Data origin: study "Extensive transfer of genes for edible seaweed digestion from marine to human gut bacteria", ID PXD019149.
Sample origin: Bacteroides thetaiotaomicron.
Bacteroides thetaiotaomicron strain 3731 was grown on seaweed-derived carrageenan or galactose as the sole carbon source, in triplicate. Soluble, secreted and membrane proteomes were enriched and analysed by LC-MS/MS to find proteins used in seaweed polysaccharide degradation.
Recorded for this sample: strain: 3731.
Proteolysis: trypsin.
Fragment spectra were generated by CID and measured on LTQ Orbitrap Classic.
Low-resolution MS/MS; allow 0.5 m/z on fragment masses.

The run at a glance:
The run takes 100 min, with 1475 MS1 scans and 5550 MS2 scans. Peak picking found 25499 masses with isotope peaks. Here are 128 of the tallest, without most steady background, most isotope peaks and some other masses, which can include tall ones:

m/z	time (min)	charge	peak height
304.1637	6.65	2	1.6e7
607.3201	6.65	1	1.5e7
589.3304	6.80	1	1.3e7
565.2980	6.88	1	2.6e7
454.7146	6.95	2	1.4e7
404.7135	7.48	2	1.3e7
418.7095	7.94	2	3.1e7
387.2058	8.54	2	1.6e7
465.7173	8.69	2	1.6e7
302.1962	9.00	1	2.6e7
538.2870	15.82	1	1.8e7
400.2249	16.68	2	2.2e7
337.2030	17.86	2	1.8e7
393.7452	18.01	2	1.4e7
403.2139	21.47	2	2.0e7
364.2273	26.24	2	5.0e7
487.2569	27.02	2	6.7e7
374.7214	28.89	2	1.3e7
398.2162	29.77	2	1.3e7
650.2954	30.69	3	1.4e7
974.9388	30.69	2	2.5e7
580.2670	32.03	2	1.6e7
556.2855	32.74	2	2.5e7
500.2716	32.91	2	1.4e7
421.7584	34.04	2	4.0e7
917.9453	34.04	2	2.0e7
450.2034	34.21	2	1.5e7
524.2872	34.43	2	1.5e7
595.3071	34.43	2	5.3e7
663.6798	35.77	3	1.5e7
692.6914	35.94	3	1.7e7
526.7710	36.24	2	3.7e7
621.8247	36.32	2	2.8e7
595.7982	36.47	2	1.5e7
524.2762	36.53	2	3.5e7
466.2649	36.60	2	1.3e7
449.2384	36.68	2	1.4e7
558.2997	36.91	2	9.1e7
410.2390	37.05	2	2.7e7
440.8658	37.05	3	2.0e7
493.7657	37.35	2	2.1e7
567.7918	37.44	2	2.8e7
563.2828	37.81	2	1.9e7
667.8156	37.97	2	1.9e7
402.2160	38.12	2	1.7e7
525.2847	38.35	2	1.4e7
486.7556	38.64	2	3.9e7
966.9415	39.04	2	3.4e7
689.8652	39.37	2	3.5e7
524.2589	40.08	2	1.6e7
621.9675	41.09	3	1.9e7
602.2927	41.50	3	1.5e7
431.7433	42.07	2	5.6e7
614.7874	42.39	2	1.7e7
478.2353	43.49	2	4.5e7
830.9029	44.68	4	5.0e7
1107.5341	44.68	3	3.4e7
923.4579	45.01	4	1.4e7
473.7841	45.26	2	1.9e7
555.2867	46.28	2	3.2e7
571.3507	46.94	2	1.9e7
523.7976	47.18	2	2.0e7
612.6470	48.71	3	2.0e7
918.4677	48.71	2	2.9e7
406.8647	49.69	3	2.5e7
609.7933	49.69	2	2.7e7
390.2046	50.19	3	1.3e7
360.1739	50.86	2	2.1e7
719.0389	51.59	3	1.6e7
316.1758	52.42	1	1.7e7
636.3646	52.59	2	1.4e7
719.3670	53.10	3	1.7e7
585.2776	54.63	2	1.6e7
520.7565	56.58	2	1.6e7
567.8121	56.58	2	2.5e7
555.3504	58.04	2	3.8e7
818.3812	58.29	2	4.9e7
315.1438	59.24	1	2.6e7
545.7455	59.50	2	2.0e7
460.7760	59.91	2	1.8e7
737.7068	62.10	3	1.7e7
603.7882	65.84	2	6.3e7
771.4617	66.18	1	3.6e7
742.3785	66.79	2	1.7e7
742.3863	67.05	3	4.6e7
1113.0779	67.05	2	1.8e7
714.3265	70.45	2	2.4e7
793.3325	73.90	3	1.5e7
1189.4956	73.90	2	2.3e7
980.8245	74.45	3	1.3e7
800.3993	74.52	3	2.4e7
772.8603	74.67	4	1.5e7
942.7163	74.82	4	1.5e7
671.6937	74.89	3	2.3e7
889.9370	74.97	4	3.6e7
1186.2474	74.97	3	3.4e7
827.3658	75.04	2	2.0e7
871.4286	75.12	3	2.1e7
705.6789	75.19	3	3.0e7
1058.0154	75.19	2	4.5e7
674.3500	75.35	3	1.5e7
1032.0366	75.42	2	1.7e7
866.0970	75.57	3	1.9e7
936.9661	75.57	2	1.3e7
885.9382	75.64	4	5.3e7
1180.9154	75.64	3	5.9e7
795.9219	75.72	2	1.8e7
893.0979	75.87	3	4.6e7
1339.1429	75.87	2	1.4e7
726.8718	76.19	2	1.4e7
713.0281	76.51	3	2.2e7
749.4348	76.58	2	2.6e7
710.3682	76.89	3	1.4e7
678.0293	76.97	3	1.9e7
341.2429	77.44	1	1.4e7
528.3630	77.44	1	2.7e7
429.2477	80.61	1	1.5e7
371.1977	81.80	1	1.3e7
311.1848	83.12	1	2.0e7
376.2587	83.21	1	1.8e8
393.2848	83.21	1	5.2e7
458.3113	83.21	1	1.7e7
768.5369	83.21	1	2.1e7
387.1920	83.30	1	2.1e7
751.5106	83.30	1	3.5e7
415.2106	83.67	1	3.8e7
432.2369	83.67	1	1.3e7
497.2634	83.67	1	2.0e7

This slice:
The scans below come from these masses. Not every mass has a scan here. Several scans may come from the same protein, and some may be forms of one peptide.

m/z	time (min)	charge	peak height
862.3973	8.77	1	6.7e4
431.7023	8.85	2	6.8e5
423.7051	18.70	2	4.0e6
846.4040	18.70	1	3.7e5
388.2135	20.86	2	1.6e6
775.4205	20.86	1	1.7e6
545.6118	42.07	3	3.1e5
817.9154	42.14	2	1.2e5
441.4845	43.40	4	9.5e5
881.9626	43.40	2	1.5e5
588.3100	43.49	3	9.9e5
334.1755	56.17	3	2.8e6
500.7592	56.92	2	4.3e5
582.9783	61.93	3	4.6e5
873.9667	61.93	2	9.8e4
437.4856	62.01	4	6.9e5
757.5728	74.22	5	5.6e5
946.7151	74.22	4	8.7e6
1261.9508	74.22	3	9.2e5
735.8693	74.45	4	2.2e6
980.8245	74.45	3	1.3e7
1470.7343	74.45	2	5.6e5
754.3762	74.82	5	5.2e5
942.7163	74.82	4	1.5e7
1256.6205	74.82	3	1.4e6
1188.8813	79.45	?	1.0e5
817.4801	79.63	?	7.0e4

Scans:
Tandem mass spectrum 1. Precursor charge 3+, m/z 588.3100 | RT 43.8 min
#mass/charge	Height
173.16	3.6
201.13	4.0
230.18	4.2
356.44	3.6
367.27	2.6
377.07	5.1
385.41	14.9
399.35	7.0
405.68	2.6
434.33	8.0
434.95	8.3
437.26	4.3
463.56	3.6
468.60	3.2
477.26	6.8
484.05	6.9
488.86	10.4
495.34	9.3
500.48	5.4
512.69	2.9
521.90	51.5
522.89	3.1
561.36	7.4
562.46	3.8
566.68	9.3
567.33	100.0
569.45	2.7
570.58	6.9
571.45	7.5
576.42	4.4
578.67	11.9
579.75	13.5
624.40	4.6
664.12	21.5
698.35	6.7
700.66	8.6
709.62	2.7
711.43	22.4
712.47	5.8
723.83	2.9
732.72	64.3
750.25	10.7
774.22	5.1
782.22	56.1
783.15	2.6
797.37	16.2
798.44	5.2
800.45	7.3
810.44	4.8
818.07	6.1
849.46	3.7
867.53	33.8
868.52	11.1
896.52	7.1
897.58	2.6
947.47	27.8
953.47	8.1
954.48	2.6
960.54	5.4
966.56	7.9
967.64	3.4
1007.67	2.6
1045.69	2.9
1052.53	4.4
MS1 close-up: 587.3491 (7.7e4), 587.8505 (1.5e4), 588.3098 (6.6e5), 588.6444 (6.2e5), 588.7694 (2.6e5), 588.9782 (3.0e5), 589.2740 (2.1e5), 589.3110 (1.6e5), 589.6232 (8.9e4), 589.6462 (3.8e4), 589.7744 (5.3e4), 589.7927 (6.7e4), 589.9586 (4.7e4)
Peptide call: SLVHNM[Oxidation]VVGVSEGYKK - almost certain, 99%
From: Large ribosomal subunit protein uL6 (rplF, Q8A491)
Peak assignments: 732.72 = y13++; 782.22 = y14++; 521.90 = y14+++; 867.53 = y8+; 711.43 = y6+; 664.12 = y12++; 797.37 = b7+; 868.52 = y8+ isotope; 488.86 = y13+++; 495.34 = y4+; 953.47 = b9+; 434.33 = y8++; 966.56 = y9+; 896.52 = b8+; 484.05 = y9++; 698.35 = b6+; 712.47 = y6+ isotope; 798.44 = b7+ isotope; 810.44 = y7+; 624.40 = y5+; 1052.53 = b10+; 437.26 = b4+; 201.13 = b2+; 849.46 = y8-H2O+; 173.16 = a2+; 967.64 = y9+ isotope; 897.58 = b8+ isotope; 954.48 = b9+ isotope

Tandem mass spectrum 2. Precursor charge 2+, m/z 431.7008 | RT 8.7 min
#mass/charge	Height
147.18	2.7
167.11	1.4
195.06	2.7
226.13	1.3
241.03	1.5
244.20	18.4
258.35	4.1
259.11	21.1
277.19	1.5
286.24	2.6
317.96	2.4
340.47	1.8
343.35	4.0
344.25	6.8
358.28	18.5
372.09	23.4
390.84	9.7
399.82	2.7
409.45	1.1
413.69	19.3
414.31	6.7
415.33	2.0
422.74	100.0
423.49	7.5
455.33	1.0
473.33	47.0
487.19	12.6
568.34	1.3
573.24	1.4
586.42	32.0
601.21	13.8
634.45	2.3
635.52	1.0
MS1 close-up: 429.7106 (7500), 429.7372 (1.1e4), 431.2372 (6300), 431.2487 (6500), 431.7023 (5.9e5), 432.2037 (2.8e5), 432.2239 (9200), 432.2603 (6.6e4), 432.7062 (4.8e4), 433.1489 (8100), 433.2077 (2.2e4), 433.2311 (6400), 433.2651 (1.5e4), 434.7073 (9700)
Peptide call: EM[Oxidation]IDNPK - almost certain, 99%
From: Large ribosomal subunit protein uL6 (rplF, Q8A491)
Peak assignments: 422.74 = p-H2O++; 473.33 = y4+; 586.42 = y5+; 372.09 = b3-H2O+; 259.11 = b2-H2O+; 358.28 = y3+; 244.20 = y2+; 601.21 = b5-H2O+; 487.19 = b4-H2O+; 147.18 = y1+

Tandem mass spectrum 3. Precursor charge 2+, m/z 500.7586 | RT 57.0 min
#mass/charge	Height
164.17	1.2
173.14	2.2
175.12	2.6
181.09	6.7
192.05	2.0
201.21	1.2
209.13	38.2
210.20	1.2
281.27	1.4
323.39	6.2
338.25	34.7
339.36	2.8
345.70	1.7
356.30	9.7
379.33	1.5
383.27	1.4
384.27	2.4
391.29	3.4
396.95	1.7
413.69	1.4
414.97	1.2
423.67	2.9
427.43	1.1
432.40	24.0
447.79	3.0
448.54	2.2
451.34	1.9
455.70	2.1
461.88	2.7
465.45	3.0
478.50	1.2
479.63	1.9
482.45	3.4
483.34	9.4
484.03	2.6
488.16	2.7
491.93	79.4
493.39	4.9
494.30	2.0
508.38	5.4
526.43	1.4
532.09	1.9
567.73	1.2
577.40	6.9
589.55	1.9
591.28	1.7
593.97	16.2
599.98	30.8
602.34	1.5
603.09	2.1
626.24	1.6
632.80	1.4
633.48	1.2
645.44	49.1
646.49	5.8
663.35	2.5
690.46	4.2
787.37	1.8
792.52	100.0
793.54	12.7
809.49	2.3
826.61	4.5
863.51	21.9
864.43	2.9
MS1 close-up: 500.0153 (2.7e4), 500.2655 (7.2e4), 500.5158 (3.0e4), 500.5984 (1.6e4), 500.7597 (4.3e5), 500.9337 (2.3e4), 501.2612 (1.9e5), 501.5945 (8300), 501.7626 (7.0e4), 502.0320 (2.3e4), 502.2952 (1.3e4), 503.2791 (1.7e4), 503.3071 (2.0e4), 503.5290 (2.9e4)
Peptide call: HAFHGLYR - almost certain, 99%
From: Large ribosomal subunit protein uL6 (rplF, Q8A491)
Peak assignments: 792.52 = y6+; 491.93 = p-H2O++; 645.44 = y5+; 209.13 = b2+; 338.25 = y2+; 432.40 = y7++; 863.51 = y7+; 793.54 = y6+ isotope; 356.30 = b3+; 646.49 = y5+ isotope; 508.38 = y4+; 493.39 = b4+; 826.61 = b7+; 864.43 = y7+ isotope; 175.12 = y1+; 663.35 = b6+; 494.30 = b4+ isotope

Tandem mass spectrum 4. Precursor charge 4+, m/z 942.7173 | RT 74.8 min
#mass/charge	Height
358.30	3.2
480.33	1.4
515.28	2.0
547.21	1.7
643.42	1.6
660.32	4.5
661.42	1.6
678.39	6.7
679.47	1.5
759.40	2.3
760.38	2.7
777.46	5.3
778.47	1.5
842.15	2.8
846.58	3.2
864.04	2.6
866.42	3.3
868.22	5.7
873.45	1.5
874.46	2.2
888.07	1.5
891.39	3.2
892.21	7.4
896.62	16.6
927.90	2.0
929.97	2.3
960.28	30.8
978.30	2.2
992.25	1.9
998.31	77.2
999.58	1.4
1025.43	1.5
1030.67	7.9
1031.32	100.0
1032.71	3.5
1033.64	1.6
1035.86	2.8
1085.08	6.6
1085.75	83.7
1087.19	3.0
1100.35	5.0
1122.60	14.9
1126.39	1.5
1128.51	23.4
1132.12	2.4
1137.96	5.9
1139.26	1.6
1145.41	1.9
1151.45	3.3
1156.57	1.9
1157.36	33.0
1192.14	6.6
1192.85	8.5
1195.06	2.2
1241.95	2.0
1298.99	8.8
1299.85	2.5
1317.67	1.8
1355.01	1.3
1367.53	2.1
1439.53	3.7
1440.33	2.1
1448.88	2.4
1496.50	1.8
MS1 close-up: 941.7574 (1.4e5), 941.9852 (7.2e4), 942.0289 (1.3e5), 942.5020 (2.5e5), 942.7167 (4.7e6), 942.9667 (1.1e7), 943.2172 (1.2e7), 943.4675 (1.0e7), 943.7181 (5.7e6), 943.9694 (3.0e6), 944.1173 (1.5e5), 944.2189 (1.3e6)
Peptide call: GELSQYVNPAINVAIEDGHVTLTENEKEMIDNPK - highly likely, 90%
From: Large ribosomal subunit protein uL6 (rplF, Q8A491)
Peak assignments: 1031.32 = y28+++; 998.31 = y27+++; 960.28 = y26+++; 1298.99 = y23++; 678.39 = b6+; 1192.14 = y21++; 777.46 = b7+; 1100.35 = y19++; 660.32 = b6-H2O+; 1439.53 = y26++; 846.58 = y7+; 891.39 = b8+; 358.30 = y3+; 1035.86 = y18++; 760.38 = b7-NH3+; 759.40 = b7-H2O+; 978.30 = y17++; 874.46 = b8-NH3+; 1241.95 = y22++; 515.28 = b5+; 661.42 = b6-H2O+ isotope; 679.47 = b6+ isotope; 778.47 = b7+ isotope

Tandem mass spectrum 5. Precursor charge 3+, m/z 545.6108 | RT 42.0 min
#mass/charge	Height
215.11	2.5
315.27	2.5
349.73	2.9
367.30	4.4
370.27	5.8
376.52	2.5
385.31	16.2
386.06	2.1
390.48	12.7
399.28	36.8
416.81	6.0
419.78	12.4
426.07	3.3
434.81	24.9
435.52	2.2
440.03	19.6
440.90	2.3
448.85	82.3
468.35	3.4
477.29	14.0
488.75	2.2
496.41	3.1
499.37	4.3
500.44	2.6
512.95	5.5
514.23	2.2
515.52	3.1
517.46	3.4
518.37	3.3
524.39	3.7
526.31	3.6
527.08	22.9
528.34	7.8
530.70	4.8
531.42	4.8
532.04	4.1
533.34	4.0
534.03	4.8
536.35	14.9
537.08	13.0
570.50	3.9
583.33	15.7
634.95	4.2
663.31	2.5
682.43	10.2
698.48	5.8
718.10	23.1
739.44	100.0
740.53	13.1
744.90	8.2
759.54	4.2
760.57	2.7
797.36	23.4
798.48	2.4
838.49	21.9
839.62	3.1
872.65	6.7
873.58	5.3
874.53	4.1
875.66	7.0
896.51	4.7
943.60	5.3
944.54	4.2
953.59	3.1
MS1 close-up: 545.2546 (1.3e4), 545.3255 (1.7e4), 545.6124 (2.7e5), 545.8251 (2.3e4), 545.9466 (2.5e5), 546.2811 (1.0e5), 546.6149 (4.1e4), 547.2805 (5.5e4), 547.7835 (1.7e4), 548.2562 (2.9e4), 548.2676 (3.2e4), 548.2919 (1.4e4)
Against scan 1, the neutral mass is about 128.10 Da lighter. Shared peaks include that scan's b6+, b7+, b8+ and b9+. Moved by the same mass: scan 1's y4+ to 367.30 (y3+ here), y5+ to 496.41 (y4+ here), y6+ to 583.33 (y5+ here), y7+ to 682.43 (y6+ here), y8+ to 739.44 (y7+ here).
Peptide call: SLVHNM[Oxidation]VVGVSEGYK - almost certain, 99%
From: Large ribosomal subunit protein uL6 (rplF, Q8A491)
Peak assignments: 739.44 = y7+; 448.85 = b8++; 399.28 = b7++; 797.36 = b7+; 718.10 = y13++; 527.08 = b10++; 838.49 = y8+; 440.03 = b8-H2O++ or y12-H2O+++; 583.33 = y5+; 477.29 = b9++; 740.53 = y7+ isotope; 390.48 = b7-H2O++; 419.78 = y8++; 682.43 = y6+; 744.90 = b14++; 698.48 = b6+; 370.27 = y7++; 896.51 = b8+; 367.30 = y3+; 634.95 = b12++; 533.34 = b5-H2O+; 570.50 = b11++; 839.62 = y8+ isotope; 496.41 = y4+; 953.59 = b9+; 798.48 = b7+ isotope

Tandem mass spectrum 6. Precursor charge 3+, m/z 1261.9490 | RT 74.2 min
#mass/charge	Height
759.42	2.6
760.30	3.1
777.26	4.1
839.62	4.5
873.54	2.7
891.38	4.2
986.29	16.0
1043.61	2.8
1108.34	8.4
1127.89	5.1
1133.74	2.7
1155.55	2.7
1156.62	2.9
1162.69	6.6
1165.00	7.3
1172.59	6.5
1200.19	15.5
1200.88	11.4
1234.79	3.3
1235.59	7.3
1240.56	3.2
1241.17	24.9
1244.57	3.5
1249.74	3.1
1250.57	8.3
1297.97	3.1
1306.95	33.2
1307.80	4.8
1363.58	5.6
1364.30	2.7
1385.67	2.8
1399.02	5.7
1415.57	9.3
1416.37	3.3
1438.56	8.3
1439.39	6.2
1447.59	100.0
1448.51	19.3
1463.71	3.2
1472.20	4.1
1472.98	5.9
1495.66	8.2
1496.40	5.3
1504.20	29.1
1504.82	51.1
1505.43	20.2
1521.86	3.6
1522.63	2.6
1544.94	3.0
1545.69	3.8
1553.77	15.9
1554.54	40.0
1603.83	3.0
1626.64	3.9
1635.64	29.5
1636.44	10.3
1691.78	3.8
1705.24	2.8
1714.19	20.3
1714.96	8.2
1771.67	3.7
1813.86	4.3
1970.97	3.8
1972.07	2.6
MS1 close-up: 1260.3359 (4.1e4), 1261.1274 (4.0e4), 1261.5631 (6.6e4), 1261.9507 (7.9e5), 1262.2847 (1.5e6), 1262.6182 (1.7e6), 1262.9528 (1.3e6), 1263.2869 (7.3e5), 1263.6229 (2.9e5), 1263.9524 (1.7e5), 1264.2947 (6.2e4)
Against scan 4, the neutral mass is about 15.99 Da heavier. Recurring here: scan 4's b7+ and b8+. Moved by the same mass, divided by the ion's charge: scan 4's y17++ to 986.29, y18++ to 1043.61, y19++ to 1108.34, y22++ to 1249.74, y23++ to 1306.95.
Peptide call: GELSQYVNPAINVAIEDGHVTLTENEKEM[Oxidation]IDNPK - highly likely, 90%
From: Large ribosomal subunit protein uL6 (rplF, Q8A491)
Peak assignments: 1447.59 = y26++; 1306.95 = y23++; 1635.64 = y29++; 1504.20 = y27++; 1714.19 = b31++; 986.29 = y17++; 1553.77 = y28++; 1200.19 = y21++ or y32+++; 1108.34 = y19++; 1495.66 = y27-H2O++ or y27-NH3++; 1172.59 = b11+; 1399.02 = y25++; 839.62 = y14++; 1813.86 = b17+; 891.38 = b8+; 777.26 = b7+; 1970.97 = y17+; 1463.71 = y12+; 1249.74 = y22++; 760.30 = b7-NH3+; 1385.67 = b13+; 1043.61 = y18++; 1972.07 = y17+ isotope; 759.42 = b7-H2O+

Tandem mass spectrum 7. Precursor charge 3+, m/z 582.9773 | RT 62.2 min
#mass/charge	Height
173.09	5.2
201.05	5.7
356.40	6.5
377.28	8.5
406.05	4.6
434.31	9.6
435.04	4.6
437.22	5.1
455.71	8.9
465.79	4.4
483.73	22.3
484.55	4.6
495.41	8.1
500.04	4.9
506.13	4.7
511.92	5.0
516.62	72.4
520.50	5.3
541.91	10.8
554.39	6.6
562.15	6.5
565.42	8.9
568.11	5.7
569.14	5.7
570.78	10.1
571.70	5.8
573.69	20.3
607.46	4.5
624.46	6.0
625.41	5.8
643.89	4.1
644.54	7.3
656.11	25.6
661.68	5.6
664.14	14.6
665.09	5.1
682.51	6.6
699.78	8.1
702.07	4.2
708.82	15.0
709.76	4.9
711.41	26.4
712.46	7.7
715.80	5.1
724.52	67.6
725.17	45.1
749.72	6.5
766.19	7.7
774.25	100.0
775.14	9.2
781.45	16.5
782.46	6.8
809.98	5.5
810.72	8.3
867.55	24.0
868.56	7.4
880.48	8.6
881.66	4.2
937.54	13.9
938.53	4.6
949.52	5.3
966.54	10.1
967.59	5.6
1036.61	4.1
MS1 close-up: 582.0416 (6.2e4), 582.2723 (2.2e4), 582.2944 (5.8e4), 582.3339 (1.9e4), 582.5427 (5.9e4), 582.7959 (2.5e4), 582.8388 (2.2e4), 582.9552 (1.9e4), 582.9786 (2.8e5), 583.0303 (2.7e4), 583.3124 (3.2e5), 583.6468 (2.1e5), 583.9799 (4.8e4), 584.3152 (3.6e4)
Compared with scan 1, the neutral mass is about 16.00 Da lighter. Recurring here: scan 1's b4+, y4+, y5+, y6+, y8+, y8++ and y9+. Moved by the same mass: that scan's b6+ to 682.51, b7+ to 781.45, b8+ to 880.48, b9+ to 937.54, b10+ to 1036.61.
Peptide call: SLVHNMVVGVSEGYKK - almost certain, 99%
From: Large ribosomal subunit protein uL6 (rplF, Q8A491)
Peak assignments: 774.25 = y14++; 516.62 = y14+++; 724.52 = y13++; 711.41 = y6+; 656.11 = y12++; 867.55 = y8+; 483.73 = y9++ or y13+++; 781.45 = b7+; 937.54 = b9+; 966.54 = y9+; 434.31 = y8++; 880.48 = b8+; 495.41 = y4+; 712.46 = y6+ isotope; 868.56 = y8+ isotope; 782.46 = b7+ isotope; 682.51 = b6+; 624.46 = y5+; 967.59 = y9+ isotope; 949.52 = y9-NH3+; 173.09 = a2+; 437.22 = b4+; 938.53 = b9+ isotope; 881.66 = b8+ isotope; 1036.61 = b10+

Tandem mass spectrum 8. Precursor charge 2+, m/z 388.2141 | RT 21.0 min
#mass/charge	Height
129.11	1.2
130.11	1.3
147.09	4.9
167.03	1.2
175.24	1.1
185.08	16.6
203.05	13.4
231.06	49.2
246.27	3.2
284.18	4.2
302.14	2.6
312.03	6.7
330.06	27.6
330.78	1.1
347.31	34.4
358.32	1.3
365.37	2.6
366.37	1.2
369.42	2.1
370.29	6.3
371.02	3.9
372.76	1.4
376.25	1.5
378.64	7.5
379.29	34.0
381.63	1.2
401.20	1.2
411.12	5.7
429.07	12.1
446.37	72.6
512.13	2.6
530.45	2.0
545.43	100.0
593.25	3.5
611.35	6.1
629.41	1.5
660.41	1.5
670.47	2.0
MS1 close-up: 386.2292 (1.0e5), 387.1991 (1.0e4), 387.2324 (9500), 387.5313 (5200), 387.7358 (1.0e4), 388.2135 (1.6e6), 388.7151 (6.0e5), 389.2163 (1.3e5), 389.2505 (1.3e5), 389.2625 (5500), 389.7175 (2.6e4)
Peptide call: DDVVTVK - almost certain, 99%
From: Large ribosomal subunit protein uL6 (rplF, Q8A491)
Peak assignments: 545.43 = y5+; 446.37 = y4+; 231.06 = b2+; 347.31 = y3+; 379.29 = p-H2O++; 330.06 = b3+; 203.05 = a2+; 429.07 = b4+; 312.03 = b3-H2O+; 611.35 = b6-H2O+; 411.12 = b4-H2O+; 147.09 = y1+; 246.27 = y2+; 302.14 = a3+

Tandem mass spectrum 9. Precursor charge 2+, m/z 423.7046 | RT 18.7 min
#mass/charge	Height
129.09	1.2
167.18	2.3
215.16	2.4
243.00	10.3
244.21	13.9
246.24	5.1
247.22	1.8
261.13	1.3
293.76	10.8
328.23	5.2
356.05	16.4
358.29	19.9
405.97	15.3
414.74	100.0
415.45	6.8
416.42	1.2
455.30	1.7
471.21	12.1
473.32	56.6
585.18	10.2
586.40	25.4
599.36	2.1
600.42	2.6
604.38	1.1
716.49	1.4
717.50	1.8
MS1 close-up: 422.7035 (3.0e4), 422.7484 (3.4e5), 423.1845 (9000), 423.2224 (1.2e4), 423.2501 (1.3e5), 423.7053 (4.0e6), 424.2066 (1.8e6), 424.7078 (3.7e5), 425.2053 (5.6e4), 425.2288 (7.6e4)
Compared with scan 2, the neutral mass is about 15.99 Da lighter. The peaks in common include that scan's y2+, y3+, y4+ and y5+.
Peptide call: EMIDNPK - almost certain, 99%
From: Large ribosomal subunit protein uL6 (rplF, Q8A491)
Peak assignments: 414.74 = p-H2O++; 473.32 = y4+; 586.40 = y5+; 358.29 = y3+; 244.21 = y2+; 471.21 = b4-H2O+; 293.76 = y5++; 243.00 = b2-H2O+; 585.18 = b5-H2O+; 455.30 = y4-H2O+; 261.13 = b2+

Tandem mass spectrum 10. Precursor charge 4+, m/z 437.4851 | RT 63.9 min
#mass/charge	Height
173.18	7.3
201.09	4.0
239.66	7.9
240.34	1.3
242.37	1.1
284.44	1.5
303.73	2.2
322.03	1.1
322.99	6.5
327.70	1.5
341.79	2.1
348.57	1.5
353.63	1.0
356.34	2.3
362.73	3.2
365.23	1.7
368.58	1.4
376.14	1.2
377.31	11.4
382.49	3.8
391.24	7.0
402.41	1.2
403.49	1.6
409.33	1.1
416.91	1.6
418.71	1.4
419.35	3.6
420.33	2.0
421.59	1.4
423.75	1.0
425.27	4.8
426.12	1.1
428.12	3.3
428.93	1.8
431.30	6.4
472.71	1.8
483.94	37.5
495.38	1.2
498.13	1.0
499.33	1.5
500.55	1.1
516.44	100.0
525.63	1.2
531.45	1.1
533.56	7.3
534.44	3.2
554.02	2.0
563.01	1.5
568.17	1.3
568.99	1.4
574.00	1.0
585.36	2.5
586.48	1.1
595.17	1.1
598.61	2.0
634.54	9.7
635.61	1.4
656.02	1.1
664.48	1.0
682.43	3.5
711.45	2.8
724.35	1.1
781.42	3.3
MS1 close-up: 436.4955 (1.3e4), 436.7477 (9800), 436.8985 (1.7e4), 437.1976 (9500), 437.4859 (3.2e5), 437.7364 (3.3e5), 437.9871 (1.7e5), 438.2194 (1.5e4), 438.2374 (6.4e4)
Same neutral mass as scan 7, in a different charge state, but 2 min later. The peaks in common include scan 7's b6+, b7+, y6+ and y14+++.
Peptide call: SLVHNMVVGVSEGYKK - almost certain, 99%
From: Large ribosomal subunit protein uL6 (rplF, Q8A491)
Peak assignments: 516.44 = y14+++; 483.94 = y9++; 173.18 = a2+; 391.24 = b7++; 201.09 = b2+; 419.35 = b4-H2O+; 682.43 = b6+; 781.42 = b7+; 711.45 = y6+; 341.79 = b6++

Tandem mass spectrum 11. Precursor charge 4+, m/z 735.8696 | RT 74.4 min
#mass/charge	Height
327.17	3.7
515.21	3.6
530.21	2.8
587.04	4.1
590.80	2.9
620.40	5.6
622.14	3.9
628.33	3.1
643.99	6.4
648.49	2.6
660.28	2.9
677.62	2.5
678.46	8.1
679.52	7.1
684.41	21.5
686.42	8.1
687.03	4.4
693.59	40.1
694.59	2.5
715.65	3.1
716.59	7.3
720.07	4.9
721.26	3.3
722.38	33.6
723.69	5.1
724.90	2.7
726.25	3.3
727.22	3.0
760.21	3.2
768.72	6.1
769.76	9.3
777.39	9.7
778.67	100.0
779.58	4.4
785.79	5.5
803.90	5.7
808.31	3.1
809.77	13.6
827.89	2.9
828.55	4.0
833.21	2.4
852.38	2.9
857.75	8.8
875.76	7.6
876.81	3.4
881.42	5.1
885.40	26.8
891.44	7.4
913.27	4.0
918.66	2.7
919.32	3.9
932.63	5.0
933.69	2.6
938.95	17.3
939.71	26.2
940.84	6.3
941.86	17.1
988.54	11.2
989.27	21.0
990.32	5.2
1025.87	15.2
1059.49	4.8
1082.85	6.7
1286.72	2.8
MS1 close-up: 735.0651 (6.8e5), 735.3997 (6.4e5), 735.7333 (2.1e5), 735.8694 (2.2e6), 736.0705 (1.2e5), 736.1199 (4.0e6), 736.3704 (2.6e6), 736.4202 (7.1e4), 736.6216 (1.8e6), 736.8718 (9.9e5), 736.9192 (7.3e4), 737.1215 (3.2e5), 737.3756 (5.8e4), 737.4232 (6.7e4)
Relative to scan 4, this peptide measures about 827.39 Da lighter. The peaks in common include scan 4's b5+, b6+, b7+ and b8+. Moved by the same mass, divided by the ion's charge: scan 4's y19++ to 686.42 (y12++ here), y21++ to 778.67 (y14++ here), y23++ to 885.40 (y16++ here), y26++ to 1025.87 (y19++ here), y27+++ to 722.38 (y20+++ here).
Peptide call: GELSQYVNPAINVAIEDGHVTLTENEK - almost certain, 99%
From: Large ribosomal subunit protein uL6 (rplF, Q8A491)
Peak assignments: 778.67 = y14++; 693.59 = b13++; 722.38 = y20+++; 885.40 = y16++; 684.41 = b13-H2O++ or y19+++; 941.86 = y17++; 1025.87 = y19++; 809.77 = y22+++; 988.54 = b9+; 777.39 = b7+; 769.76 = y14-H2O++ or y14-NH3++; 686.42 = y12++; 678.46 = b6+; 891.44 = b8+; 1082.85 = y20++; 620.40 = y5+; 1059.49 = b10+; 515.21 = b5+; 660.28 = b6-H2O+; 1286.72 = b12+

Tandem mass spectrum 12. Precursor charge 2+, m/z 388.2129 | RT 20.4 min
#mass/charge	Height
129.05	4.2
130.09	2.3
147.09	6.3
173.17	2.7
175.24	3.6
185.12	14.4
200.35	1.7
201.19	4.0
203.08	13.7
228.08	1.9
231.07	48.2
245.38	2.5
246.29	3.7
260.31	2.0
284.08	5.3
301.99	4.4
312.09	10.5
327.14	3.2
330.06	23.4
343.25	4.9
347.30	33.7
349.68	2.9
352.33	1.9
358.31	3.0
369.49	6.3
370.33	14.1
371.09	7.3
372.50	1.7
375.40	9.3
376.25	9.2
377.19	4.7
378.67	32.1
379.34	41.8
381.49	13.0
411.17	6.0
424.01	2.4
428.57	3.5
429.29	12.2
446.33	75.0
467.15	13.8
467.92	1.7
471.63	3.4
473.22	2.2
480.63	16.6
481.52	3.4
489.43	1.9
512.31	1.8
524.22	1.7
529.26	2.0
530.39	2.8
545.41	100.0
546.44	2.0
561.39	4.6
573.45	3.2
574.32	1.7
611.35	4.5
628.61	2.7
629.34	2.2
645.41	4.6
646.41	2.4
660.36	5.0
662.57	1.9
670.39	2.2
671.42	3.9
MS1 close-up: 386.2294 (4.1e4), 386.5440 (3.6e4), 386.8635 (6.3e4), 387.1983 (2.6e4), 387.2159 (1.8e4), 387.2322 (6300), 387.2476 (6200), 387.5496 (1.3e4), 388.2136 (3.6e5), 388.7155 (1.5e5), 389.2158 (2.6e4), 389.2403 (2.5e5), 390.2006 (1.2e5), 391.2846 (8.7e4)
Same precursor as scan 8. The peaks in common include scan 8's b2+, b3+, y1+, y2+, y3+, y4+ and y5+.
Peptide call: DDVVTVK - almost certain, 99%
From: Large ribosomal subunit protein uL6 (rplF, Q8A491)
Peak assignments: 545.41 = y5+; 446.33 = y4+; 231.07 = b2+; 379.34 = p-H2O++; 347.30 = y3+; 330.06 = b3+; 203.08 = a2+; 429.29 = b4+ or y4-NH3+; 312.09 = b3-H2O+; 147.09 = y1+; 411.17 = b4-H2O+; 660.36 = y6+; 611.35 = b6-H2O+; 246.29 = y2+; 530.39 = b5+; 629.34 = b6+; 546.44 = y5+ isotope

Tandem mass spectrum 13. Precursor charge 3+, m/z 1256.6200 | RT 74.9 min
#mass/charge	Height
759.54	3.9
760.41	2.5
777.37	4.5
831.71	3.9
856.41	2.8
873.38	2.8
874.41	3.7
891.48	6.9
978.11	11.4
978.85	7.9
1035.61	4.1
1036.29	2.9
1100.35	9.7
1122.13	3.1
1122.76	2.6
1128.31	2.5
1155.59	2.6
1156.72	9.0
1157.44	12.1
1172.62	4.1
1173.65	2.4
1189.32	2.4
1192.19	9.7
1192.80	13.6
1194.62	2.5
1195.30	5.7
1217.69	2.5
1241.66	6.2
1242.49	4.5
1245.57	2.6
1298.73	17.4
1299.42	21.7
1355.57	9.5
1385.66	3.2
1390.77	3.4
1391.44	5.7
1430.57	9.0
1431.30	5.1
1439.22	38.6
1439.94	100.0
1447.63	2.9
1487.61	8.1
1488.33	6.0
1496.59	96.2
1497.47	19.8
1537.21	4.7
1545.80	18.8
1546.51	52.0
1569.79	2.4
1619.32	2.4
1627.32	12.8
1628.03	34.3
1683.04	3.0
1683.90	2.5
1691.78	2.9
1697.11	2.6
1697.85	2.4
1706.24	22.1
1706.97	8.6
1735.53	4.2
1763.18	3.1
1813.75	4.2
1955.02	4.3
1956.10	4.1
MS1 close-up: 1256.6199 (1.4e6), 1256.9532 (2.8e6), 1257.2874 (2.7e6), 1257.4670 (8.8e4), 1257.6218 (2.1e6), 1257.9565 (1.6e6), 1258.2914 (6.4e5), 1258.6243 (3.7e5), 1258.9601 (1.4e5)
Same neutral mass as scan 4, at another charge and at about the same time. Recurring here: that scan's b8+, y17++, y18++, y19++, y21++, y22++, y23++ and y26++.
Peptide call: GELSQYVNPAINVAIEDGHVTLTENEKEMIDNPK - almost certain, 99%
From: Large ribosomal subunit protein uL6 (rplF, Q8A491)
Peak assignments: 1496.59 = y27++; 1439.22 = y26++; 1706.24 = b31++; 1545.80 = y28++; 1298.73 = y23++; 1627.32 = y29++; 978.11 = y17++; 1192.19 = y21++; 1100.35 = y19++; 1355.57 = y24++; 1430.57 = y12-NH3+ or y26-H2O++; 1156.72 = y20++; 1487.61 = y27-H2O++ or y27-NH3++; 891.48 = b8+; 1241.66 = y22++; 777.37 = b7+; 1955.02 = y17+; 1813.75 = b17+; 1172.62 = b11+; 1956.10 = y17+ isotope; 1035.61 = y18++; 874.41 = b8-NH3+; 1390.77 = y25++; 1385.66 = b13+; 1447.63 = y12+; 873.38 = b8-H2O+; 1155.59 = b11-NH3+; 1217.69 = y10+; 1173.65 = b11+ isotope; 1569.79 = b15+

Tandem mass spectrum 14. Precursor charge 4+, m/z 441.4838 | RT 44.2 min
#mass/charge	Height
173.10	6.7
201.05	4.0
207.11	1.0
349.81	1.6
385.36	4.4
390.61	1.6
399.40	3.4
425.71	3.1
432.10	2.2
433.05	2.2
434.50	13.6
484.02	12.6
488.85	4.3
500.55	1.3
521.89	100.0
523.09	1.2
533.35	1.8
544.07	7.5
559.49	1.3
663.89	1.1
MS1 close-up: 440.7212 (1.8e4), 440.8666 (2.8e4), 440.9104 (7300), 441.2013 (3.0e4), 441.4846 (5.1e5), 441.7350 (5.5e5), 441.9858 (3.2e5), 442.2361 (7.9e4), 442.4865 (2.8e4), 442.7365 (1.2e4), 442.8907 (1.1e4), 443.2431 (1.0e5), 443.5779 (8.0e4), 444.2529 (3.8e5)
Same neutral mass as scan 1, in a different charge state and at about the same time. The peaks in common include that scan's b2+, y8++, y9++, y13+++ and y14+++.
Peptide call: SLVHNM[Oxidation]VVGVSEGYKK - highly likely, 90%
From: Large ribosomal subunit protein uL6 (rplF, Q8A491)
Peak assignments: 521.89 = y14+++; 434.50 = y8++; 484.02 = y9++; 173.10 = a2+; 488.85 = y13+++; 201.05 = b2+

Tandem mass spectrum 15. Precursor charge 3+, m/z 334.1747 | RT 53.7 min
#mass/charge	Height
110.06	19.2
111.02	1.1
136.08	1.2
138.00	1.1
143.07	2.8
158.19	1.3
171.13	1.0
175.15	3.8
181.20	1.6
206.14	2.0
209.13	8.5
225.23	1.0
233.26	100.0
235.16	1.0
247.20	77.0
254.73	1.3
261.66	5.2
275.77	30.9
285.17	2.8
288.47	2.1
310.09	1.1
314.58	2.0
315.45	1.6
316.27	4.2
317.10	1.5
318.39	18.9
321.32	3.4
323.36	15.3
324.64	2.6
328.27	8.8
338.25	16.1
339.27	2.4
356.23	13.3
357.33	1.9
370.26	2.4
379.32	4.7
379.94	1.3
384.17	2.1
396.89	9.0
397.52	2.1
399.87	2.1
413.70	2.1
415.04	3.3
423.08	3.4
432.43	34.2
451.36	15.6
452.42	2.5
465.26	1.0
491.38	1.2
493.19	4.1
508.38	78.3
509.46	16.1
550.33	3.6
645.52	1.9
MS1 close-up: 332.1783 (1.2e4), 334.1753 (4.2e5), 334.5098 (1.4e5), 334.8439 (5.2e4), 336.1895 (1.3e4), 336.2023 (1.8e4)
The same neutral mass as scan 3, in a different charge state, but 3 min earlier. The peaks in common include that scan's b2+, b3+, b4+, y1+, y2+, y4+ and y7++.
Peptide call: HAFHGLYR - almost certain, 99%
From: Large ribosomal subunit protein uL6 (rplF, Q8A491)
Peak assignments: 508.38 = y4+; 247.20 = b4++; 432.43 = y7++; 275.77 = b5++; 110.06 = imm H; 338.25 = y2+; 509.46 = y4+ isotope; 451.36 = y3+; 323.36 = y5++ or b6-H2O++; 356.23 = b3+; 396.89 = y6++; 209.13 = b2+; 493.19 = b4+; 175.15 = y1+; 550.33 = b5+; 452.42 = y3+ isotope; 413.70 = b7++; 357.33 = b3+ isotope

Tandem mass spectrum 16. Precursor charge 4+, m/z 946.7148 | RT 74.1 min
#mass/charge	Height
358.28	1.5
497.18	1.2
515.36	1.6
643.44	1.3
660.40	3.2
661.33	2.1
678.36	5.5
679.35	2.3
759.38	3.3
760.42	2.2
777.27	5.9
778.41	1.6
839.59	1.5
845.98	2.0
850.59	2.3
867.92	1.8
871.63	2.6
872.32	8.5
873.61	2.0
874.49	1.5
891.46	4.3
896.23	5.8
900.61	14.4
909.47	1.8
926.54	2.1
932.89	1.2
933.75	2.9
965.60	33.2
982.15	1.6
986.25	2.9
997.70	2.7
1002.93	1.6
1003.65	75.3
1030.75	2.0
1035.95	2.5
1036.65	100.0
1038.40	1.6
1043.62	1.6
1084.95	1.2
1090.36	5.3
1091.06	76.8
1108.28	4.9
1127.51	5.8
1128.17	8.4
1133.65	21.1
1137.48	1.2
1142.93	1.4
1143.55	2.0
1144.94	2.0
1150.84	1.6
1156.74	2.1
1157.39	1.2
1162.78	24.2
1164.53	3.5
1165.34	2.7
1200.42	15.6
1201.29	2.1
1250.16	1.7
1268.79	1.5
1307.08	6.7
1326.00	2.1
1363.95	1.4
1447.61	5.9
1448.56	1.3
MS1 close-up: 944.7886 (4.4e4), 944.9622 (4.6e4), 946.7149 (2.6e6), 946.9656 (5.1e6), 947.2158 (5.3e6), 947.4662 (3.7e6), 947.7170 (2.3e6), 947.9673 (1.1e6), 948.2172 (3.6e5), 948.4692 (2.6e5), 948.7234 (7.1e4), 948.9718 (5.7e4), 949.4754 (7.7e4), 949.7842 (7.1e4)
The same neutral mass as scan 6, in a different charge state and at about the same time. The peaks in common include scan 6's b7+, b8+, y17++, y19++ and y26++.
Peptide call: GELSQYVNPAINVAIEDGHVTLTENEKEM[Oxidation]IDNPK - highly likely, 90%
From: Large ribosomal subunit protein uL6 (rplF, Q8A491)
Peak assignments: 1036.65 = y28+++; 1003.65 = y27+++; 965.60 = y26+++; 1133.65 = y30+++; 1200.42 = y21++; 1447.61 = y26++; 777.27 = b7+; 678.36 = b6+; 1108.28 = y19++; 891.46 = b8+; 1164.53 = y20++; 759.38 = b7-H2O+; 660.40 = b6-H2O+; 986.25 = y17++; 871.63 = y23+++; 679.35 = b6+ isotope; 778.41 = b7+ isotope

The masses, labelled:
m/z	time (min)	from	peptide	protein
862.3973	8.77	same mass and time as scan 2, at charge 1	EM[Oxidation]IDNPK	rplF
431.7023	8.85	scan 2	EM[Oxidation]IDNPK	rplF
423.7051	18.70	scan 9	EMIDNPK	rplF
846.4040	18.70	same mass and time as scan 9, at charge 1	EMIDNPK	rplF
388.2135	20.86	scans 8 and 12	DDVVTVK	rplF
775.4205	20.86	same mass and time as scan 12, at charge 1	DDVVTVK	rplF
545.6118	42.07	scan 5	SLVHNM[Oxidation]VVGVSEGYK	rplF
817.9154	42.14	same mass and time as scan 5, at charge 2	SLVHNM[Oxidation]VVGVSEGYK	rplF
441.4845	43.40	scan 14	SLVHNM[Oxidation]VVGVSEGYKK	rplF
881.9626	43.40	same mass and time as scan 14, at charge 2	SLVHNM[Oxidation]VVGVSEGYKK	rplF
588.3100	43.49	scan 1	SLVHNM[Oxidation]VVGVSEGYKK	rplF
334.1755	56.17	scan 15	HAFHGLYR	rplF
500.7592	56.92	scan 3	HAFHGLYR	rplF
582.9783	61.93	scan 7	SLVHNMVVGVSEGYKK	rplF
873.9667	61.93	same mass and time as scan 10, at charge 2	SLVHNMVVGVSEGYKK	rplF
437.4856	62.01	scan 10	SLVHNMVVGVSEGYKK	rplF
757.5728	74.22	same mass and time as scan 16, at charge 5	GELSQYVNPAINVAIEDGHVTLTENEKEM[Oxidation]IDNPK	rplF
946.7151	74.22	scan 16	GELSQYVNPAINVAIEDGHVTLTENEKEM[Oxidation]IDNPK	rplF
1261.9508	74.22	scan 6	GELSQYVNPAINVAIEDGHVTLTENEKEM[Oxidation]IDNPK	rplF
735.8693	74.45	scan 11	GELSQYVNPAINVAIEDGHVTLTENEK	rplF
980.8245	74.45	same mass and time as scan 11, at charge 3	GELSQYVNPAINVAIEDGHVTLTENEK	rplF
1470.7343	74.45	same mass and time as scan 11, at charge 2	GELSQYVNPAINVAIEDGHVTLTENEK	rplF
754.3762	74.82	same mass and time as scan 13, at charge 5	GELSQYVNPAINVAIEDGHVTLTENEKEMIDNPK	rplF
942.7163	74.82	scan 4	GELSQYVNPAINVAIEDGHVTLTENEKEMIDNPK	rplF
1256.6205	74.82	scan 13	GELSQYVNPAINVAIEDGHVTLTENEKEMIDNPK	rplF
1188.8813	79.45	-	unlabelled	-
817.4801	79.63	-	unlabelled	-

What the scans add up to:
- Scans 1, 2, 3, 4, 5, 6, 7, 8, 9, 10, 11, 12, 13, 14, 15 and 16: 7 peptides of Large ribosomal subunit protein uL6 (rplF, Q8A491). These scans cover residues 21-27, 31-64 and 67-90 of its 189 residues.